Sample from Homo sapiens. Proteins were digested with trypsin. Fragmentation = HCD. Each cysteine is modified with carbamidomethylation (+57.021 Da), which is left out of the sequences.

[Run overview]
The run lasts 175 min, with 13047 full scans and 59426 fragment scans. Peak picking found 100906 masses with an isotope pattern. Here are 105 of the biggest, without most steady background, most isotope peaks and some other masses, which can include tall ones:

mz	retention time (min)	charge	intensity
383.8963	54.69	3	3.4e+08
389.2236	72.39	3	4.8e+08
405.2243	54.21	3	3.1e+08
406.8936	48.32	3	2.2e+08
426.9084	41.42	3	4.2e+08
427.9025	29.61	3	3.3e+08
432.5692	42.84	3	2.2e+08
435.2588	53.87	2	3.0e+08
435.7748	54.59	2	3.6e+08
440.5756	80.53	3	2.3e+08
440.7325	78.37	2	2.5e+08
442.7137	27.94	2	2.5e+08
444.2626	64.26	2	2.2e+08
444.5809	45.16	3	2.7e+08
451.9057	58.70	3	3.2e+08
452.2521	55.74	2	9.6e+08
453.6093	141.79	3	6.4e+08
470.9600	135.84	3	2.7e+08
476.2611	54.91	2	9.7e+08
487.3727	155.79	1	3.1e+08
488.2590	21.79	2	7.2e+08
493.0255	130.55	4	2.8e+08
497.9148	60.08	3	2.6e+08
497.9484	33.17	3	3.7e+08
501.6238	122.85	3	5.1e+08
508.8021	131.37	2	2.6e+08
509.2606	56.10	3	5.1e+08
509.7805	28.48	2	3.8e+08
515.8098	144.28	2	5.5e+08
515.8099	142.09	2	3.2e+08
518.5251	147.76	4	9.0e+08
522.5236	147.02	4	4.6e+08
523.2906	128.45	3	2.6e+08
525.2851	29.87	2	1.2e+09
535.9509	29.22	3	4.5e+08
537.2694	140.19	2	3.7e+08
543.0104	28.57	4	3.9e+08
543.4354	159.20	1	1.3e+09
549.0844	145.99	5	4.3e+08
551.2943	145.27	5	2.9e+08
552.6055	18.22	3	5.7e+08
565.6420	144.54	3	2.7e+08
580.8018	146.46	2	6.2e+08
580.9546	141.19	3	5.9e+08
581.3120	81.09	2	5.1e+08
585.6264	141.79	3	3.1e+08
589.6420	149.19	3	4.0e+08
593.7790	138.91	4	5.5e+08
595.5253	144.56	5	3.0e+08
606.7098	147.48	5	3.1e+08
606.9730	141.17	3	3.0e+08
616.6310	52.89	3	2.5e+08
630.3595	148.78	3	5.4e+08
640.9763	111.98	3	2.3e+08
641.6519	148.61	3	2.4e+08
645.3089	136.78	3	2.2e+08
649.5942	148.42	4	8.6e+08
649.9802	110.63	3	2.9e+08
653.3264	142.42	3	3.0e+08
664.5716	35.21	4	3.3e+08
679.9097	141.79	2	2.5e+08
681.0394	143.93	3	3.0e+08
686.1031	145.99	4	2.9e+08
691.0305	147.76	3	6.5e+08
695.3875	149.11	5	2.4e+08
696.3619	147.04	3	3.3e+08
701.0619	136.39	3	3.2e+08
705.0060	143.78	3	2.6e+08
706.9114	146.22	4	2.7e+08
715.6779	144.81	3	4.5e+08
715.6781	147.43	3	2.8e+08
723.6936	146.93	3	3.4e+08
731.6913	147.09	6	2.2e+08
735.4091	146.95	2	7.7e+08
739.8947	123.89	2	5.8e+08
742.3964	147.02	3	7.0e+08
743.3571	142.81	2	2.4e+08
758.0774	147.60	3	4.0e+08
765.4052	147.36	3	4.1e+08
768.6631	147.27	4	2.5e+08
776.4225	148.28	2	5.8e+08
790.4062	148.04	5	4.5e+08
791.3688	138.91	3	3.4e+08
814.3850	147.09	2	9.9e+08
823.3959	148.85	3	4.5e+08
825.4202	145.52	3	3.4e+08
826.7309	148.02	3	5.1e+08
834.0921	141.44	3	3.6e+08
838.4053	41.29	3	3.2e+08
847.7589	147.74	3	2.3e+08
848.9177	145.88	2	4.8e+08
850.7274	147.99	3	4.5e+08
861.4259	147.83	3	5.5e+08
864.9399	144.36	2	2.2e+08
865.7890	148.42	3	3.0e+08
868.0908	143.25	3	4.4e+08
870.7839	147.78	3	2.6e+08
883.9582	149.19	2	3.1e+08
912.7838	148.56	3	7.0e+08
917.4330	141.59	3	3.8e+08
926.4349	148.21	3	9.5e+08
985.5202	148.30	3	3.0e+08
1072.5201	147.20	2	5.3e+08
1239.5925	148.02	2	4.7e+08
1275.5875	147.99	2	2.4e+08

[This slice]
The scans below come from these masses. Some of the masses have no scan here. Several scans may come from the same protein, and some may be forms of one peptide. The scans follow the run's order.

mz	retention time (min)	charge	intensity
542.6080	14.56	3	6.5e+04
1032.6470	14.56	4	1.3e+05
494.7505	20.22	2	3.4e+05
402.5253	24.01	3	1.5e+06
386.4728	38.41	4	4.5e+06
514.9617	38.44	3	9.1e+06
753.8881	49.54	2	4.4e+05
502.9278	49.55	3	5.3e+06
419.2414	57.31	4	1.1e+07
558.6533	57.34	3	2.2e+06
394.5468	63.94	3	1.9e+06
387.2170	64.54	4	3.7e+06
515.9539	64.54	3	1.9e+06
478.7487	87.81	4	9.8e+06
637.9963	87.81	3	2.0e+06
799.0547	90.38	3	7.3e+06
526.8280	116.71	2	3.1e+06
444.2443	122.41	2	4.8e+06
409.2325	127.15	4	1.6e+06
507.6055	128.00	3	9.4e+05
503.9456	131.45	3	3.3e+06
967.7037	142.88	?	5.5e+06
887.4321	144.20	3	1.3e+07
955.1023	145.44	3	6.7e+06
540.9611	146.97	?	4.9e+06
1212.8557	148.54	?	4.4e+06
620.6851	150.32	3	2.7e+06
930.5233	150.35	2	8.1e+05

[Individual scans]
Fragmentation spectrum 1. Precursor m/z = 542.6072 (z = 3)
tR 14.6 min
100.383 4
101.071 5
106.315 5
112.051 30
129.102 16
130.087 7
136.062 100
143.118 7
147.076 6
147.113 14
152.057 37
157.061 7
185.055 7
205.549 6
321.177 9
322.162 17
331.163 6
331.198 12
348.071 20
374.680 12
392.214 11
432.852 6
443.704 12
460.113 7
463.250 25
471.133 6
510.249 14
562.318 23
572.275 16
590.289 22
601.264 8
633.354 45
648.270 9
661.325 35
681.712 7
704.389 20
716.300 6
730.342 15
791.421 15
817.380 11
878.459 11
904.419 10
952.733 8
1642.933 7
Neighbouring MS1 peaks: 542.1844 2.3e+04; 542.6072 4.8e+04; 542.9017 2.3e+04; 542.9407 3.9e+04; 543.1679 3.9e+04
Peak annotations: y(1) +K at 147.113; y(3) +SS at 321.177; y(4) +A at 392.214; y(5) +A at 463.250; y(6) +V at 562.318; y(7) +A at 633.354; y(8) +A at 704.389; y(9) +S at 791.421; y(10) +S at 878.459; b(6) at 590.289; b(7) +A at 661.325; b(7)++ at 331.163; b(8)++ +S at 374.680; y(1)-H2O at 129.102; y(1)-NH3 at 130.087; y(12)-NH3++ at 510.249; b(6)-H2O at 572.275; b(7)-H2O++ at 322.162; b(8)-H2O at 730.342; b(9)-H2O at 817.380; b(10)-H2O at 904.419
Sequences that fit:
1. RTSTGSASSSAAVAASSK: 99%

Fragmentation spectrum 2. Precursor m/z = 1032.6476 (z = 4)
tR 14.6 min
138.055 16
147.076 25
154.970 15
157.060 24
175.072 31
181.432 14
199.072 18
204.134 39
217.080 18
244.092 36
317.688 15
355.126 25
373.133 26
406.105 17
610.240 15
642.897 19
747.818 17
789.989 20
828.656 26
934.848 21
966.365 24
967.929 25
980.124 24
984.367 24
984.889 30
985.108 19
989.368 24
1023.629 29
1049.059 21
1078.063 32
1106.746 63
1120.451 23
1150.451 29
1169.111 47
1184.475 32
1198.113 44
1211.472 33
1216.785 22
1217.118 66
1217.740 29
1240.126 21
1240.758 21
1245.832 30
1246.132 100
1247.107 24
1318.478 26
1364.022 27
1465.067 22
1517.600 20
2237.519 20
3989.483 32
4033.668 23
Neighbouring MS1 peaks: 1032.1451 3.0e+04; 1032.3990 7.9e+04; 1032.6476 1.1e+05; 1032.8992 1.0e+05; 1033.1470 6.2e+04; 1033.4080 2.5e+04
Peak annotations: y(2) +GK at 204.134; y(14)++ at 747.818; y(20)++ at 1120.451; y(21)++ +Q at 1184.475; y(21)+++ at 789.989; y(30)+++ at 1106.746; y(34)+++ at 1216.785; y(35)+++ +S at 1245.832; b(2) +SS at 175.072; b(2)-H2O at 157.060; b(3)-H2O at 244.092; b(4)-H2O at 373.133; a(2) at 147.076; y(34)+++ iso1 at 1217.118
Sequences that fit:
1. SSSESGSGESSSESDNEDQDEDEEKGRGSESEQSEEDGK at M+2: 40%
2. SSSESGSGESSSESDN(+0.98)EDQDEDEEKGRGSESEQSEEDGK at M+1: 20%

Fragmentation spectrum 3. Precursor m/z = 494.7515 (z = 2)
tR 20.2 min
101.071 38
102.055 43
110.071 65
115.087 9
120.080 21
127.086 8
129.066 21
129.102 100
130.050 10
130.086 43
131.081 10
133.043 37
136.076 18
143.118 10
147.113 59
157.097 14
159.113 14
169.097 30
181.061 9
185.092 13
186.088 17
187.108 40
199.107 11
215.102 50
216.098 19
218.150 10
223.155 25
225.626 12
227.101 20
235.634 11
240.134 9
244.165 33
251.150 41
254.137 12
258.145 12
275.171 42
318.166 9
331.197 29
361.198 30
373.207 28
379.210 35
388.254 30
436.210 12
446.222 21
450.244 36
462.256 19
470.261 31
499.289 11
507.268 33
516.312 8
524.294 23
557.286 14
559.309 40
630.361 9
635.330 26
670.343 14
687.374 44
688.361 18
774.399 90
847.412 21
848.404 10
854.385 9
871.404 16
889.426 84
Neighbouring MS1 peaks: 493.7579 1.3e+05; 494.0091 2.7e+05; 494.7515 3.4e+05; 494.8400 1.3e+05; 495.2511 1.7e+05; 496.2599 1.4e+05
Peak annotations: y(1) +K at 147.113; y(2) +P at 244.165; y(3) +S at 331.197; y(4) +D at 446.222; y(5) +L at 559.309; y(7) +SQ at 774.399; y(8) +D at 889.426; b(2) +VD at 215.102; y(1)-H2O at 129.102; y(1)-NH3 at 130.086; y(6)-NH3 at 670.343; y(8)-H2O++ at 436.210; a(2) at 187.108; imm. Q at 101.071
Sequences that fit:
1. VDSQLDSPK: 99%

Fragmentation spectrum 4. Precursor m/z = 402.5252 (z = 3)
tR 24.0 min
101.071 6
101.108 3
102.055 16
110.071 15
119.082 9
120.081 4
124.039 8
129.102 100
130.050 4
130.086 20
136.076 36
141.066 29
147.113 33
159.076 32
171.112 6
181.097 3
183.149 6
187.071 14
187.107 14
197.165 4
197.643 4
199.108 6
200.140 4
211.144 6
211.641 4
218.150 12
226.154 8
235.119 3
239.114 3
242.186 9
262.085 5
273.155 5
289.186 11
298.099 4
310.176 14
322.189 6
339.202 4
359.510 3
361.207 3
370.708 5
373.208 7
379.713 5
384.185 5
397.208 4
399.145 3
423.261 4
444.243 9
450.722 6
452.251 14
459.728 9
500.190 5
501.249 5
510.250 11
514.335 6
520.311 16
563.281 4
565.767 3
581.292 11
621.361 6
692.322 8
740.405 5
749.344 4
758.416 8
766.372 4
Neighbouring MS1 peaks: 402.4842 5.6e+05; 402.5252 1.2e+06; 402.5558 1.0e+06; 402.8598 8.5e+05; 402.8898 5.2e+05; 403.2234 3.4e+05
Peak annotations: y(1) +K at 147.113; y(2) +Y at 310.176; y(3) +L at 423.261; y(4) +P at 520.311; y(5) +T at 621.361; y(6) +H at 758.416; y(6)++ at 379.713; y(7)++ +C at 459.728; y(8)++ +T at 510.250; b(2) +GE at 187.071; y(1)-H2O at 129.102; y(1)-NH3 at 130.086; y(6)-H2O at 740.405; y(6)-H2O++ at 370.708; y(7)-H2O++ at 450.722; y(8)-H2O++ at 501.249; y(9)-H2O++ at 565.767; a(2) at 159.076; int. TCH at 399.145; int. TCHT at 500.190; imm. K at 101.108; imm. E at 102.055; imm. H at 110.071; imm. Y at 136.076
Sequences that fit:
1. GETCHTPLYK: 99%

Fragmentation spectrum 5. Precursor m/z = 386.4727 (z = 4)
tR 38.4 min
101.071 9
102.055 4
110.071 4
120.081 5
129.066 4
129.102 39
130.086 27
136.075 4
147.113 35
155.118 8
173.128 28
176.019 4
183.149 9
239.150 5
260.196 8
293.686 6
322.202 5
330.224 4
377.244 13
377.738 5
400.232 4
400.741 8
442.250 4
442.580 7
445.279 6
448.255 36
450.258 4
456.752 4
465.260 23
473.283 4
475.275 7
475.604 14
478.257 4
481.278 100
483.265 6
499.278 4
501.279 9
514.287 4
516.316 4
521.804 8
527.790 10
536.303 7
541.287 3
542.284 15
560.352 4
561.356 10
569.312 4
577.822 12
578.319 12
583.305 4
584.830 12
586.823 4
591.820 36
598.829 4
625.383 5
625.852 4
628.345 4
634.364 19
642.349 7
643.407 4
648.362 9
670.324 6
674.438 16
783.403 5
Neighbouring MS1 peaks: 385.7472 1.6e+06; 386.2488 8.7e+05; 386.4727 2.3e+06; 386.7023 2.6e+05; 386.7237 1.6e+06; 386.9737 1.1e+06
Peak annotations: y(1) +K at 147.113; y(2) +I at 260.196; y(4) +GQ at 445.279; y(5) +A at 516.316; y(7)++ +RQ at 400.741; y(8)++ +E at 465.260; y(9)++ +L at 521.804; y(12)+++ +RGS at 448.255; y(13)+++ +V at 481.278; b(5) at 501.279; b(8)++ +LER at 450.258; b(9)++ +Q at 514.287; b(11)++ +AG at 578.319; b(12)++ +Q at 642.349; y(1)-H2O at 129.102; y(1)-NH3 at 130.086; y(5)-NH3 at 499.278; y(8)-NH3++ at 456.752; y(11)-H2O++ at 584.830; b(5)-H2O at 483.265; b(10)-NH3++ at 541.287; b(11)-H2O++ at 569.312; a(2) at 173.128; a(5) at 473.283; int. AG at 129.066; int. VRGS at 400.232; imm. Q at 101.071; imm. E at 102.055
Sequences that fit:
1. TVRGSLERQAGQIK: 99%

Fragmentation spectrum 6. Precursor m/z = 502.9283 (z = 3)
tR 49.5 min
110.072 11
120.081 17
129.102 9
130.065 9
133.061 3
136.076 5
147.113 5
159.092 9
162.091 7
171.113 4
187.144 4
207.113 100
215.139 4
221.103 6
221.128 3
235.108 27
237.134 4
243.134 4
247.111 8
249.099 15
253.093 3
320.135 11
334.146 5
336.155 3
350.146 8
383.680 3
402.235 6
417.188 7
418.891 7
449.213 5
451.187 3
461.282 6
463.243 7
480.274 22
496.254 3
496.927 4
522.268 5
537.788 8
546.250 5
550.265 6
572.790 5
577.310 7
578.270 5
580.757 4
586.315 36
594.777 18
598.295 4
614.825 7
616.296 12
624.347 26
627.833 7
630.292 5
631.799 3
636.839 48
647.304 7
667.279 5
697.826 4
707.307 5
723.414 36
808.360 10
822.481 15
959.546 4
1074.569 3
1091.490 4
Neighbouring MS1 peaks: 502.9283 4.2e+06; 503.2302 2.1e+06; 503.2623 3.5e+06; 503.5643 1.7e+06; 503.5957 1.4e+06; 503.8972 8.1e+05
Peak annotations: y(1) +K at 147.113; y(4) +ARS at 461.282; y(5) +Y at 624.347; y(6) +V at 723.414; y(7) +V at 822.481; y(8) +H at 959.546; y(8)++ at 480.274; y(9) +D at 1074.569; y(9)++ at 537.788; y(10)++ +P at 586.315; y(11)++ +T at 636.839; b(2) +SF at 235.108; b(3) +T at 336.155; y(1)-H2O at 129.102; y(10)-H2O++ at 577.310; y(11)-H2O++ at 627.833; b(6)-H2O at 667.279; b(6)-H2O++ at 334.146; b(7)-H2O++ at 383.680; b(10)-H2O++ at 550.265; a(2) at 207.113; parent-H2O+++ at 496.927; int. HV at 237.134; int. DH at 253.093; int. PDH at 350.146; int. PDHV at 449.213; imm. H at 110.072; imm. F at 120.081; imm. Y at 136.076
Sequences that fit:
1. SFTPDHVVYARSK: 99%

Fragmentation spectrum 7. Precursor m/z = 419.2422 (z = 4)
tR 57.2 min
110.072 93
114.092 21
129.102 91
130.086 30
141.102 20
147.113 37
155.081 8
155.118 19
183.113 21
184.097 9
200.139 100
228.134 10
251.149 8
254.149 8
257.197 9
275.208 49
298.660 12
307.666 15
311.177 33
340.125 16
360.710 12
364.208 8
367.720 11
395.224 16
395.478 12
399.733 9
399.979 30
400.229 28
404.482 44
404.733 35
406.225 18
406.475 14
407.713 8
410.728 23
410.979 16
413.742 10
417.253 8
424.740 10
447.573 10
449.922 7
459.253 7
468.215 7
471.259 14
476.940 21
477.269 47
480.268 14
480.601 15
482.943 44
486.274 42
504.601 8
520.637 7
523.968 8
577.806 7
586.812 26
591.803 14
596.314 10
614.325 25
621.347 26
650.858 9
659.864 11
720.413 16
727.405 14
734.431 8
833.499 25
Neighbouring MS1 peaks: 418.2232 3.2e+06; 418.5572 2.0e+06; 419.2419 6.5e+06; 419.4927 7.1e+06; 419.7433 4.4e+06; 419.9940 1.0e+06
Peak annotations: y(1) +K at 147.113; y(2) +K at 275.208; y(4) +SD at 477.269; y(5) +H at 614.325; y(5)++ at 307.666; y(6) +L at 727.405; y(6)++ at 364.208; y(7)++ +V at 413.742; y(8)++ +D at 471.259; y(11)+++ +RLH at 449.922; y(12)+++ +V at 482.943; y(13)+++ +I at 520.637; b(2) +NI at 228.134; b(7)++ at 424.740; y(1)-H2O at 129.102; y(1)-NH3 at 130.086; y(2)-H2O at 257.197; y(4)-H2O at 459.253; y(5)-H2O at 596.314; y(5)-H2O++ at 298.660; y(7)-H2O++ at 404.733; a(2) at 200.139; int. LH at 251.149; int. HSD at 340.125; imm. H at 110.072
Sequences that fit:
1. NIVRLHDVLHSDKK: 99%

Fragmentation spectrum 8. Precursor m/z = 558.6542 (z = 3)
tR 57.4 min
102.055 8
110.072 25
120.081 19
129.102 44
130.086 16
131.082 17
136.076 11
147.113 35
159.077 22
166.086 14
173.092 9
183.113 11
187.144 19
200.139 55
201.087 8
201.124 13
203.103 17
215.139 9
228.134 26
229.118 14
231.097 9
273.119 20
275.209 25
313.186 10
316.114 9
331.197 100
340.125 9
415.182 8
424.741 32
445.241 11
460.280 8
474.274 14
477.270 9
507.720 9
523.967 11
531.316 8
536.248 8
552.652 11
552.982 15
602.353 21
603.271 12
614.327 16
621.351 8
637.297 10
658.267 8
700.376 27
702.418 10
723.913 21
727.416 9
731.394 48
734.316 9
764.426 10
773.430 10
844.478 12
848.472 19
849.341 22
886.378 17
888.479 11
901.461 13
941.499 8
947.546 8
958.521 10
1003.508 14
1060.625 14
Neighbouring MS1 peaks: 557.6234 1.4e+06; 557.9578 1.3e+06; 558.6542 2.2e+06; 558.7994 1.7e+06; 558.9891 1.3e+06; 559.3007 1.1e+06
Same neutral mass as scan 7, in a different charge state and at about the same time. The peaks in common include that scan's b(2), b(7)++, y(1), y(2), y(4), y(5) and y(6).
Peak annotations: y(1) +K at 147.113; y(2) +K at 275.209; y(4) +SD at 477.270; y(5) +H at 614.327; y(6) +L at 727.416; y(8) +DV at 941.499; y(12)++ at 723.913; b(2) +NI at 228.134; b(7) at 848.472; b(7)++ at 424.741; b(8) +V at 947.546; b(8)++ at 474.274; b(9) +L at 1060.625; b(12)++ +HSD at 700.376; b(13)++ +K at 764.426; y(1)-H2O at 129.102; y(1)-NH3 at 130.086; a(2) at 200.139; parent-H2O+++ at 552.652; parent-NH3+++ at 552.982; int. HSD at 340.125; imm. H at 110.072
Sequences that fit:
1. NIVRLHDVLHSDKK: 99%
Looks chimeric with: IDADINVTQK (2+, m/z 558.80): b(2) at 229.118; b(4) at 415.182; y(6) at 702.418; y(8) at 888.479; y(9) at 1003.508

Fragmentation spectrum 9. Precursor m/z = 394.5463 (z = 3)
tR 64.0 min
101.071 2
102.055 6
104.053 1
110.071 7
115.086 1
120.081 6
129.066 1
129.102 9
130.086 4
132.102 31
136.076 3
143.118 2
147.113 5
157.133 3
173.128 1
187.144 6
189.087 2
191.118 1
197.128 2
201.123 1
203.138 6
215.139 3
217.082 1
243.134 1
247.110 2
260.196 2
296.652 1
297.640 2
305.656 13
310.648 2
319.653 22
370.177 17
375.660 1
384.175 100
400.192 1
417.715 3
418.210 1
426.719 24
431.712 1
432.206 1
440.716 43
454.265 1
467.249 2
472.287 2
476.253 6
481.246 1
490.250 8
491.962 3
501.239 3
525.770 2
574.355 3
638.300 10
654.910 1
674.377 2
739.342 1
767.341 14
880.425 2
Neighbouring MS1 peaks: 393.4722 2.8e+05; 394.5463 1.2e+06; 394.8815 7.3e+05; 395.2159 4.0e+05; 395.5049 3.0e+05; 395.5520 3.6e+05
Peak annotations: y(1) +L at 132.102; y(2) +A at 203.138; b(3) +NRE at 400.192; b(4) +T at 501.239; b(5) +H at 638.300; b(5)++ at 319.653; b(6) +E at 767.341; b(6)++ at 384.175; b(7) +I at 880.425; b(7)++ at 440.716; b(8)++ +V at 490.250; b(9)++ +A at 525.770; b(5)-H2O++ at 310.648; b(6)-NH3++ at 375.660; b(7)-H2O++ at 431.712; b(7)-NH3++ at 432.206; b(8)-H2O++ at 481.246; a(6) at 739.342; int. EI-CO at 215.139; int. EI at 243.134; imm. E at 102.055; imm. H at 110.071
Sequences that fit:
1. NRETHEIVAL: 99%

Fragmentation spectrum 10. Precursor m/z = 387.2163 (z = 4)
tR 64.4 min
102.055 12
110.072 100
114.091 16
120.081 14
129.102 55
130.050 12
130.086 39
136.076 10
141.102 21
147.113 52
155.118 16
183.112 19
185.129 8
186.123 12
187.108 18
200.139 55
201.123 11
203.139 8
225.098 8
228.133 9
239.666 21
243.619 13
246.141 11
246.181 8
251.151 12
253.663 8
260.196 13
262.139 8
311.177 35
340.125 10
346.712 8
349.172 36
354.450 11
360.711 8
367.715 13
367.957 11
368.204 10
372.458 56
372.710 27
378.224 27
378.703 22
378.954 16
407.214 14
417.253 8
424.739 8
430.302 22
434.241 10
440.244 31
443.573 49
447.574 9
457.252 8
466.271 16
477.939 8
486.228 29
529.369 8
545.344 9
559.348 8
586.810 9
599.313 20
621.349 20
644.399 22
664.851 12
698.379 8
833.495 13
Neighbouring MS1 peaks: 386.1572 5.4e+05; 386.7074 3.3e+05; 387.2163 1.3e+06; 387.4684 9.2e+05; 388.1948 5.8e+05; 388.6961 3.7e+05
Against scan 7, the neutral mass is about 128.10 Da lighter. Shared peaks include that scan's b(2), b(7)++ and y(1). Moved by the same mass, divided by the ion's charge: that scan's y(4) to 349.172 (y(3) here), y(5) to 486.228 (y(4) here), y(5)++ to 243.619 (y(4)++ here), y(6) to 599.313 (y(5) here), y(12)+++ to 440.244 (y(11)+++ here).
Peak annotations: y(1) +K at 147.113; y(2) +D at 262.139; y(3) +S at 349.172; y(4) +H at 486.228; y(4)++ at 243.619; y(5) +L at 599.313; y(6) +V at 698.379; y(11)+++ at 440.244; y(12)+++ +I at 477.939; b(2) +NI at 228.133; b(7)++ at 424.739; y(1)-H2O at 129.102; y(1)-NH3 at 130.086; b(4)-NH3 at 466.271; a(2) at 200.139; int. HSD at 340.125; imm. H at 110.072
Sequences that fit:
1. NIVRLHDVLHSDK: 99%

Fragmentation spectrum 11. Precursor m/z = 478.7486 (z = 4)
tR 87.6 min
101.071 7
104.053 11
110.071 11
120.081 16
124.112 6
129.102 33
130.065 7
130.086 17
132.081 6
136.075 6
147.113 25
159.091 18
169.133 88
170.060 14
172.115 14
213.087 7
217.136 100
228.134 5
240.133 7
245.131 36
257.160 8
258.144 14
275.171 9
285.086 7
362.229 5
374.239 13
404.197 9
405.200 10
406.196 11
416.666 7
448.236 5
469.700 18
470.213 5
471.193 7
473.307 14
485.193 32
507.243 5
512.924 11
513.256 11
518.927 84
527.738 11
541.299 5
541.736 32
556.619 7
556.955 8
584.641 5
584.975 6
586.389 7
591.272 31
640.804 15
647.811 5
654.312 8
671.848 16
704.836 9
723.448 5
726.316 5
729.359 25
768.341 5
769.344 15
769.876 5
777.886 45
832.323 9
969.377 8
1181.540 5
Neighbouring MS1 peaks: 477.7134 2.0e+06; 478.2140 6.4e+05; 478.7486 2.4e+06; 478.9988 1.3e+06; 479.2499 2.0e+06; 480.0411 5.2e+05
Peak annotations: y(1) +K at 147.113; y(2) +Q at 275.171; y(3) +V at 374.239; y(4) +V at 473.307; y(5) +I at 586.389; y(6) +H at 723.448; y(6)++ at 362.229; y(11)++ at 671.848; y(11)+++ at 448.236; y(12)++ +D at 729.359; y(13)++ +P at 777.886; y(13)+++ at 518.927; y(14)+++ +L at 556.619; b(2) +LM at 245.131; b(13)++ at 769.876; y(1)-H2O at 129.102; y(1)-NH3 at 130.086; y(2)-H2O at 257.160; y(2)-NH3 at 258.144; a(2) at 217.136; int. PD at 213.087; int. VQ at 228.134; imm. Q at 101.071; imm. M at 104.053; imm. H at 110.071; y(14)+++ iso1 at 556.955
Sequences that fit:
1. LMLPDTCRSDHIVVQK: 99%

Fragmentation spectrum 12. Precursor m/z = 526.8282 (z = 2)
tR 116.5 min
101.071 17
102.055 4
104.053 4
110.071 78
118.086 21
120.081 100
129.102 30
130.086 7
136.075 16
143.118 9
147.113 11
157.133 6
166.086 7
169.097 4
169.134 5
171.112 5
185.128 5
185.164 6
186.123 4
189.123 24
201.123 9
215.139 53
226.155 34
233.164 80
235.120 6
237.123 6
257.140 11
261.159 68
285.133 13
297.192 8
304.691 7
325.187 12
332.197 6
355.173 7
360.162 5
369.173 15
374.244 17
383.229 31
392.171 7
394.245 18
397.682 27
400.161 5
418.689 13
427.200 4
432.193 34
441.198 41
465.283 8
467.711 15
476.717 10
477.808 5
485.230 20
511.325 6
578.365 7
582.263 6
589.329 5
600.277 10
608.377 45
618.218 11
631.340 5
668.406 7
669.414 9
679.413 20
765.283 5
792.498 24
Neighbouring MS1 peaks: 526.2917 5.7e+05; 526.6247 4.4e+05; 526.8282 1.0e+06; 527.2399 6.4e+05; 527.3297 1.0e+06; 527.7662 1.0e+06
Peak annotations: y(1) +V at 118.086; y(2) +P at 215.139; y(4) +PA at 383.229; y(5) +K at 511.325; y(6) +P at 608.377; y(6)++ at 304.691; y(7) +A at 679.413; y(8) +L at 792.498; b(2) +LF at 261.159; b(3) +L at 374.244; a(2) at 233.164; int. LA-CO at 157.133; int. AP at 169.097; int. LA at 185.128; int. PK at 226.155; int. APK at 297.192; int. FLA at 332.197; int. APKP at 394.245; imm. F at 120.081
Sequences that fit:
1. LFLAPKPAPV: 99%

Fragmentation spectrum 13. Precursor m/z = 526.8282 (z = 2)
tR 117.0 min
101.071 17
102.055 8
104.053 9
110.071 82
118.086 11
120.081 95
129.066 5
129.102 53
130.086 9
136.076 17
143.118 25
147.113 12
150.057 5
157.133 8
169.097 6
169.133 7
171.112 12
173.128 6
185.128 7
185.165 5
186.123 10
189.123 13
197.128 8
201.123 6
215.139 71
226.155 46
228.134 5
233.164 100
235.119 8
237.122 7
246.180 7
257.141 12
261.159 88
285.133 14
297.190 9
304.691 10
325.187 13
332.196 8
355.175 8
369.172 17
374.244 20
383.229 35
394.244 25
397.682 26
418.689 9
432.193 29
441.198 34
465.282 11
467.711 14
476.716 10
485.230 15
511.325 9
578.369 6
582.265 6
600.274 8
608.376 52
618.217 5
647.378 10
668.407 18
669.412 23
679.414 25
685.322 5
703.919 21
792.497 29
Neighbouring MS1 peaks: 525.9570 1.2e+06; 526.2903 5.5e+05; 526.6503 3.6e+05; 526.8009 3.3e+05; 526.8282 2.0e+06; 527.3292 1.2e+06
The same precursor as scan 12. The peaks in common include scan 12's y(1), y(2), y(4), y(5), y(6), y(6)++, y(7) and y(8).
Peak annotations: y(1) +V at 118.086; y(2) +P at 215.139; y(4) +PA at 383.229; y(5) +K at 511.325; y(6) +P at 608.376; y(6)++ at 304.691; y(7) +A at 679.414; y(8) +L at 792.497; b(2) +LF at 261.159; b(3) +L at 374.244; y(2)-H2O at 197.128; a(2) at 233.164; int. LA-CO at 157.133; int. AP at 169.097; int. LA at 185.128; int. PK at 226.155; int. APK at 297.190; int. FLA at 332.196; int. APKP at 394.244; imm. F at 120.081
Sequences that fit:
1. LFLAPKPAPV: 99%

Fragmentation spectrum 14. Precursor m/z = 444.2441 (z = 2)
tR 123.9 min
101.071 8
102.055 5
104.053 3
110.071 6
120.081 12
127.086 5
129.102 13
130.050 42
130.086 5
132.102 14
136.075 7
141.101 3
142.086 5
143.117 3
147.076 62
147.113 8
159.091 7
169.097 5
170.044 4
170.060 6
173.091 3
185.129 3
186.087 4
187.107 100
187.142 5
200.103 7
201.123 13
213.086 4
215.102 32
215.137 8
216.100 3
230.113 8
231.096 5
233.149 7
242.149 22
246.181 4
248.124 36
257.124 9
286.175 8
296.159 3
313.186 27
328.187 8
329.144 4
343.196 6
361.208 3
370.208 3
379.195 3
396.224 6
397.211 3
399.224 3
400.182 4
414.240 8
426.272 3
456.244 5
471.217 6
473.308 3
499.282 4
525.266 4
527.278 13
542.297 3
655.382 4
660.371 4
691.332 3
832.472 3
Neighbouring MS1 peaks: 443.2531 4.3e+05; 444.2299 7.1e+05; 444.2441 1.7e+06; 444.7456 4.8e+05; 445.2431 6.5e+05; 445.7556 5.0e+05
Peak annotations: y(1) +Q at 147.076; y(2) +T at 248.124; y(3) +L at 361.208; b(2) +DV at 215.102; b(3) +I at 328.187; b(4) +Q at 456.244; b(5) +A at 527.278; y(1)-NH3 at 130.050; y(2)-H2O at 230.113; y(2)-NH3 at 231.096; y(3)-H2O at 343.196; y(5)-H2O at 542.297; y(6)-H2O at 655.382; a(2) at 187.107; int. AL at 185.129; int. LT-CO at 187.142; int. QA at 200.103; int. LT at 215.137; int. IQ at 242.149; int. ALT at 286.175; int. IQA at 313.186; int. IQAL at 426.272; imm. Q at 101.071
Sequences that fit:
1. DVIQALTQ: 99%

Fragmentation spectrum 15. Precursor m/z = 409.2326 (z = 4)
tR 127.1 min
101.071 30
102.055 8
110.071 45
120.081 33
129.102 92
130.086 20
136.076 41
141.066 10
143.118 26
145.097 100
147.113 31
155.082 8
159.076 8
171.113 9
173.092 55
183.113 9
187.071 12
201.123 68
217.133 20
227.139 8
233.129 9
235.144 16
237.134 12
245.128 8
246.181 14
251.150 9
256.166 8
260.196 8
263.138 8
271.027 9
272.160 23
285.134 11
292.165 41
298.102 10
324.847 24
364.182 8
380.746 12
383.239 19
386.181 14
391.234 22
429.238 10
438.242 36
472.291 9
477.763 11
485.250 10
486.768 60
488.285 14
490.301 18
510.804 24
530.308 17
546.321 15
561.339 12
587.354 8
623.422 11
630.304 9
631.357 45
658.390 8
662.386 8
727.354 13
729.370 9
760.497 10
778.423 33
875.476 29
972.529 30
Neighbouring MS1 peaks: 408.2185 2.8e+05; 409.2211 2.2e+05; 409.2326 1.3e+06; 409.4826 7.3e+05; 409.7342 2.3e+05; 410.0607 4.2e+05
Peak annotations: y(1) +K at 147.113; y(2) +V at 246.181; y(3) +H at 383.239; y(4) +F at 530.308; y(5) +T at 631.357; y(6) +F at 778.423; y(7) +P at 875.476; y(7)++ at 438.242; y(8) +P at 972.529; y(8)++ at 486.768; y(8)+++ at 324.847; b(2) +TA at 173.092; b(3) +V at 272.160; b(6) +YKV at 662.386; y(1)-H2O at 129.102; y(1)-NH3 at 130.086; y(7)-H2O++ at 429.238; y(8)-H2O++ at 477.763; b(2)-H2O at 155.082; a(2) at 145.097; int. AV-CO at 143.118; int. AV at 171.113; int. PF-CO at 217.133; int. VY-CO at 235.144; int. HV at 237.134; int. PF at 245.128; int. VY at 263.138; int. FH at 285.134; int. YK at 292.165; int. TFH at 386.181; int. VYK at 391.234; int. TFHV at 485.250; int. YKVP at 488.285; int. VYKV at 490.301; int. PFTFH at 630.304; int. PPFTFH at 727.354; int. PFTFHV at 729.370; imm. H at 110.071; imm. F at 120.081; imm. Y at 136.076
Sequences that fit:
1. TAVYKVPPFTFHVK: 99%

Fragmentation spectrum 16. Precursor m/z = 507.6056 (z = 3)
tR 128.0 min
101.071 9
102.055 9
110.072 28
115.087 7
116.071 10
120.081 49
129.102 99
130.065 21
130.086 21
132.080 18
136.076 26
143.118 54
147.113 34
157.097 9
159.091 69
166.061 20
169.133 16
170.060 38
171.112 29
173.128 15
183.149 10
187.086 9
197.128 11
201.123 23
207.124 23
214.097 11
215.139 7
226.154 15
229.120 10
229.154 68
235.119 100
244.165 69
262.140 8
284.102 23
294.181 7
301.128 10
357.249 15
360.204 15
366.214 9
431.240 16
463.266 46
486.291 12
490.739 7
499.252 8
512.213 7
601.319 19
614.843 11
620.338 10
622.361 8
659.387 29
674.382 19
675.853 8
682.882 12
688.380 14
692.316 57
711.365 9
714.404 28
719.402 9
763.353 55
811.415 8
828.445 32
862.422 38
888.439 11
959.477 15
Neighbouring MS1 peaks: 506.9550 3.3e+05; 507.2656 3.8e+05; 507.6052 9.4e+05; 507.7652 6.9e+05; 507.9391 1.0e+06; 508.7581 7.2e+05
Peak annotations: y(2) +PI at 229.154; y(3) +H at 366.214; y(4) +P at 463.266; y(6) +PV at 659.387; y(11)++ at 675.853; y(12)++ +A at 711.365; b(2) +VA at 171.112; b(7) at 862.422; b(8) +P at 959.477; a(2) at 143.118; int. PVP at 294.181; int. PVPH at 431.240; imm. H at 110.072; imm. F at 120.081
Sequences that fit:
1. VAFRCLDPVPHPI: 99%

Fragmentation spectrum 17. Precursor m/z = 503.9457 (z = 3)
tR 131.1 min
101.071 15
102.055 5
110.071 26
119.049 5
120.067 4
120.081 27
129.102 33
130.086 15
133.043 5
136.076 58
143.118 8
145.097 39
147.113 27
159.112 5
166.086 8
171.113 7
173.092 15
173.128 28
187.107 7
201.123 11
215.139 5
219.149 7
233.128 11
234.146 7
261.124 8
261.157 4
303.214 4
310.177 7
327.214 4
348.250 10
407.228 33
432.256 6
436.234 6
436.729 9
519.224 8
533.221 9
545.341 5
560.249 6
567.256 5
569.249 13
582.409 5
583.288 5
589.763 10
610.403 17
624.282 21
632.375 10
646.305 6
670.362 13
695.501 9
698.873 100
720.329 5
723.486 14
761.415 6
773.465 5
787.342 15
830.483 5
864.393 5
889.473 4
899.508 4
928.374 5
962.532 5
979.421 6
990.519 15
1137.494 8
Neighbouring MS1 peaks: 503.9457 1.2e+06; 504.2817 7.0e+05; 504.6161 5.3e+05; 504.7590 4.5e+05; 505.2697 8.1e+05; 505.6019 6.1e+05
Peak annotations: y(1) +K at 147.113; y(2) +Y at 310.177; y(3) +P at 407.228; y(4) +C at 567.256; y(5) +G at 624.282; y(6) +Y at 787.342; y(11)++ at 670.362; y(12)++ +G at 698.873; b(2) +IG at 171.113; b(6) at 610.403; b(7) +L at 723.486; y(1)-H2O at 129.102; y(1)-NH3 at 130.086; a(2) at 143.118; a(6) at 582.409; int. PY-CO at 233.128; int. PY at 261.124; int. GLR at 327.214; imm. C(cam) at 133.043; imm. Y at 136.076
Sequences that fit:
1. IGLRLGLYGCPYK: 99%

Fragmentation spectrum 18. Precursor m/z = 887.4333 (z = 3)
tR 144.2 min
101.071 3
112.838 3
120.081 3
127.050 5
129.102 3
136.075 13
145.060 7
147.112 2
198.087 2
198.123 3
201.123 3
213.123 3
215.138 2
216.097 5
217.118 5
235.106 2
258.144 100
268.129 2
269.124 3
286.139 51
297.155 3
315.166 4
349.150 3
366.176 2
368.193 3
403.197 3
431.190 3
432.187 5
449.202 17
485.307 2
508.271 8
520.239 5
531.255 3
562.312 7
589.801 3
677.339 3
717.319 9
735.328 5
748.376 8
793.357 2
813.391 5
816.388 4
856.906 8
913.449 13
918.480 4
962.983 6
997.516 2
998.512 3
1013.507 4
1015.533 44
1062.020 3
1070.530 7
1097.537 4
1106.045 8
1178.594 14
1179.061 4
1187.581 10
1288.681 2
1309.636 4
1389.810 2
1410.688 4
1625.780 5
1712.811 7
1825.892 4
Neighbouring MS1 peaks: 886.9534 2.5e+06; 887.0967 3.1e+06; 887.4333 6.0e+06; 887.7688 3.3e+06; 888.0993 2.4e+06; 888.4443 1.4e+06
Peak annotations: no assignments
Sequences that fit: unassigned

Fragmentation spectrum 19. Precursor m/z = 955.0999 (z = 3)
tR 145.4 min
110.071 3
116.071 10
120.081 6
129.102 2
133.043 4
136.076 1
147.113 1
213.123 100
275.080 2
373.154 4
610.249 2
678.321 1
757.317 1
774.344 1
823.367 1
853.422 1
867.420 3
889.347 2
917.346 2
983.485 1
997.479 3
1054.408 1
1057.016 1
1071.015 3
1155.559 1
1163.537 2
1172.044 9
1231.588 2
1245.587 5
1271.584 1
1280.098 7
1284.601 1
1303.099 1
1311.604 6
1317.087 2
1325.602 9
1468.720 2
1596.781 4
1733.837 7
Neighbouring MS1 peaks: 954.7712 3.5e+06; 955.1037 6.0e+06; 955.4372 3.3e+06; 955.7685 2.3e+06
Peak annotations: y(1) +P at 116.071; y(2) +P at 213.123; y(3) +C at 373.154; b(2) +CN at 275.080; b(10) at 1155.559; b(11) +E at 1284.601; b(12)++ +A at 678.321; b(13) +L at 1468.720; b(14) +Q at 1596.781; b(15) +H at 1733.837; b(15)++ at 867.420; b(17)++ +PY at 997.479; b(18)++ +F at 1071.015; b(20)++ +SD at 1172.044; b(21)++ +F at 1245.587; b(22)++ +C at 1325.602; b(20)-NH3++ at 1163.537; b(22)-NH3++ at 1317.087; a(1) at 133.043; int. PYFSD at 610.249; int. PYFSDF at 757.317; imm. H at 110.071; imm. F at 120.081; imm. Y at 136.076
Sequences that fit:
1. CNPVQRISAEEALQHPYFSDFCPP at M+1: 99%

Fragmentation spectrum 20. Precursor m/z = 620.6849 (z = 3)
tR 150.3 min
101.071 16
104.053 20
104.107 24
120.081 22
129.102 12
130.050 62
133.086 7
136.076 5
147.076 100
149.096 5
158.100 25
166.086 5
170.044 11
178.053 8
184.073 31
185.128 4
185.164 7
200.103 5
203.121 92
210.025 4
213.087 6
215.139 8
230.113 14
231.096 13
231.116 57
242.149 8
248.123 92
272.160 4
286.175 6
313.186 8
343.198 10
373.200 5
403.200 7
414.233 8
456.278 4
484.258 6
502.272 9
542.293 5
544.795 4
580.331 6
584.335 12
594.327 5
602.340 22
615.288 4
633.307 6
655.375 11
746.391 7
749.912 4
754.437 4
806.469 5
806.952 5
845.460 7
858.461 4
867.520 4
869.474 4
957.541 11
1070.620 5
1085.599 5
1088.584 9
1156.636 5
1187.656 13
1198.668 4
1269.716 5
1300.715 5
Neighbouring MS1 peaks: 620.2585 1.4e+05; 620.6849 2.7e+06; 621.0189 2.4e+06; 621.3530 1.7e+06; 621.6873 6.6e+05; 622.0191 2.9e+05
Compared with scan 14, the neutral mass is about 972.56 Da heavier. Recurring here: scan 14's y(1) and y(2). Moved by the same mass: scan 14's b(2) to 1187.656 (b(11) here).
Peak annotations: y(1) +Q at 147.076; y(2) +T at 248.123; b(2) +MV at 231.116; b(5) +IGT at 502.272; b(6) +M at 633.307; b(7) +L at 746.391; b(8) +V at 845.460; b(10) +KD at 1088.584; b(10)++ at 544.795; b(11) +V at 1187.656; b(11)++ at 594.327; b(15)++ at 806.952; y(1)-NH3 at 130.050; y(2)-H2O at 230.113; y(2)-NH3 at 231.096; y(3)-H2O at 343.198; y(4)-H2O at 414.233; y(5)-H2O at 542.293; y(6)-H2O at 655.375; y(7)-H2O at 754.437; y(8)-H2O at 869.474; y(14)-H2O++ at 749.912; y(15)-H2O++ at 806.469; b(5)-H2O at 484.258; a(2) at 203.121; int. AL at 185.128; int. QA at 200.103; int. LT at 215.139; int. IQ at 242.149; int. IGT at 272.160; int. ALT at 286.175; int. IQA at 313.186; int. IGTM at 403.200; int. LVKD at 456.278; imm. Q at 101.071; imm. M at 104.053
Sequences that fit:
1. MVIGTMLVKDVIQALTQ: 90%

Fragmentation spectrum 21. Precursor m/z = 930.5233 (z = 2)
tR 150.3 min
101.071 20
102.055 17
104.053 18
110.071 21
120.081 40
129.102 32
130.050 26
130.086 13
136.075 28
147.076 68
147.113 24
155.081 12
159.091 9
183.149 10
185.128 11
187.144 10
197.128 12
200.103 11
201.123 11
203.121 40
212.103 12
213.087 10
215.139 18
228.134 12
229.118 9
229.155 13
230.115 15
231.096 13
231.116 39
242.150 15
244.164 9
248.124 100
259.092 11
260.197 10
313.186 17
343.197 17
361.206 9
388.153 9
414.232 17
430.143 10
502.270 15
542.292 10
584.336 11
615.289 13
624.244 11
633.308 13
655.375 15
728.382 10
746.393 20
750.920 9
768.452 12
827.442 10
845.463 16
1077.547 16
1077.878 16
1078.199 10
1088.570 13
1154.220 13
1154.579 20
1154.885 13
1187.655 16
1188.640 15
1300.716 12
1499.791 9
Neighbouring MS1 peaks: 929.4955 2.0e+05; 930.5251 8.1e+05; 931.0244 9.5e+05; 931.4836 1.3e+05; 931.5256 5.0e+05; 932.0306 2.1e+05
Same neutral mass as scan 20, in a different charge state and at about the same time. Recurring here: scan 20's b(5), b(6), b(7), b(8), b(10), b(11), y(1) and y(2).
Peak annotations: y(1) +Q at 147.076; y(2) +T at 248.124; y(3) +L at 361.206; b(2) +MV at 231.116; b(5) +IGT at 502.270; b(6) +M at 633.308; b(7) +L at 746.393; b(8) +V at 845.463; b(10) +KD at 1088.570; b(11) +V at 1187.655; b(12) +I at 1300.716; y(1)-NH3 at 130.050; y(2)-H2O at 230.115; y(2)-NH3 at 231.096; y(3)-H2O at 343.197; y(4)-H2O at 414.232; y(5)-H2O at 542.292; y(6)-H2O at 655.375; y(14)-NH3 at 1499.791; b(6)-H2O at 615.289; b(7)-H2O at 728.382; b(8)-H2O at 827.442; a(2) at 203.121; int. AL at 185.128; int. LT-CO at 187.144; int. LT-H2O at 197.128; int. QA at 200.103; int. LT at 215.139; int. IQ at 242.150; int. IQA at 313.186; imm. Q at 101.071; imm. M at 104.053
Sequences that fit:
1. MVIGTMLVKDVIQALTQ: 99%

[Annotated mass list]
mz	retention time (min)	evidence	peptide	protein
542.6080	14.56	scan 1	RTSTGSASSSAAVAASSK	CLIP2
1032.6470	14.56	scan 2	SSSESGSGESSSESDNEDQDEDEEKGRGSESEQSEEDGK at M+2 (only a guess)	AP3B2, if the peptide is right
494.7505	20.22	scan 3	VDSQLDSPK	CNTNAP1
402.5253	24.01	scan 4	GETCHTPLYK	CNTNAP1
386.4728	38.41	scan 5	TVRGSLERQAGQIK	CAVIN1
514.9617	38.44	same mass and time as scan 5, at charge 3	TVRGSLERQAGQIK	CAVIN1
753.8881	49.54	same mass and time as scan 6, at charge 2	SFTPDHVVYARSK	CAVIN1
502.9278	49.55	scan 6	SFTPDHVVYARSK	CAVIN1
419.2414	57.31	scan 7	NIVRLHDVLHSDKK	CDK5
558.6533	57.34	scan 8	NIVRLHDVLHSDKK	CDK5
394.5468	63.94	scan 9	NRETHEIVAL	CDK5
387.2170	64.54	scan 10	NIVRLHDVLHSDK	CDK5
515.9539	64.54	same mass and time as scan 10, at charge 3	NIVRLHDVLHSDK	CDK5
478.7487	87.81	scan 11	LMLPDTCRSDHIVVQK	AP3B2
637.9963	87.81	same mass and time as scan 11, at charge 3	LMLPDTCRSDHIVVQK	AP3B2
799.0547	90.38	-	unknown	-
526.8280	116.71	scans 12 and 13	LFLAPKPAPV	AP3B2
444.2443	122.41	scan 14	DVIQALTQ	AP3B2
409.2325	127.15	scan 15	TAVYKVPPFTFHVK	CAVIN1
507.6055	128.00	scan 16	VAFRCLDPVPHPI	CNTNAP1
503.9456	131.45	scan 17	IGLRLGLYGCPYK	CNTNAP1
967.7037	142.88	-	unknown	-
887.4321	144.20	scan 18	unknown	-
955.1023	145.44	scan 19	CNPVQRISAEEALQHPYFSDFCPP at M+1	CDK5
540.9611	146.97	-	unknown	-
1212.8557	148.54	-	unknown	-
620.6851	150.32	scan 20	MVIGTMLVKDVIQALTQ	AP3B2
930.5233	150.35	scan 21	MVIGTMLVKDVIQALTQ	AP3B2

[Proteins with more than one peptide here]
- Scans 3, 4, 16 and 17: 4 peptides of Contactin-associated protein 1 (CNTNAP1, P78357). These scans cover residues 159-171, 351-363, 573-582 and 1173-1181 of its 1384 residues.
- Scans 5, 6 and 15: 3 peptides of Caveolae-associated protein 1 (CAVIN1, Q6NZI2). These scans cover residues 123-136 and 300-326 of its 390 residues.
- Scans 7, 8, 9, 10 and 19: 4 peptides of Cyclin-dependent kinase 5 (CDK5, Q00535). These scans cover residues 23-32, 62-75 and 269-292 of its 292 residues.
- Scans 11, 12, 13, 14, 20 and 21: 4 peptides of AP-3 complex subunit beta-2 (AP3B2, Q13367). These scans cover residues 602-611, 999-1014 and 1066-1082 of its 1082 residues. Scan 2 may belong here too.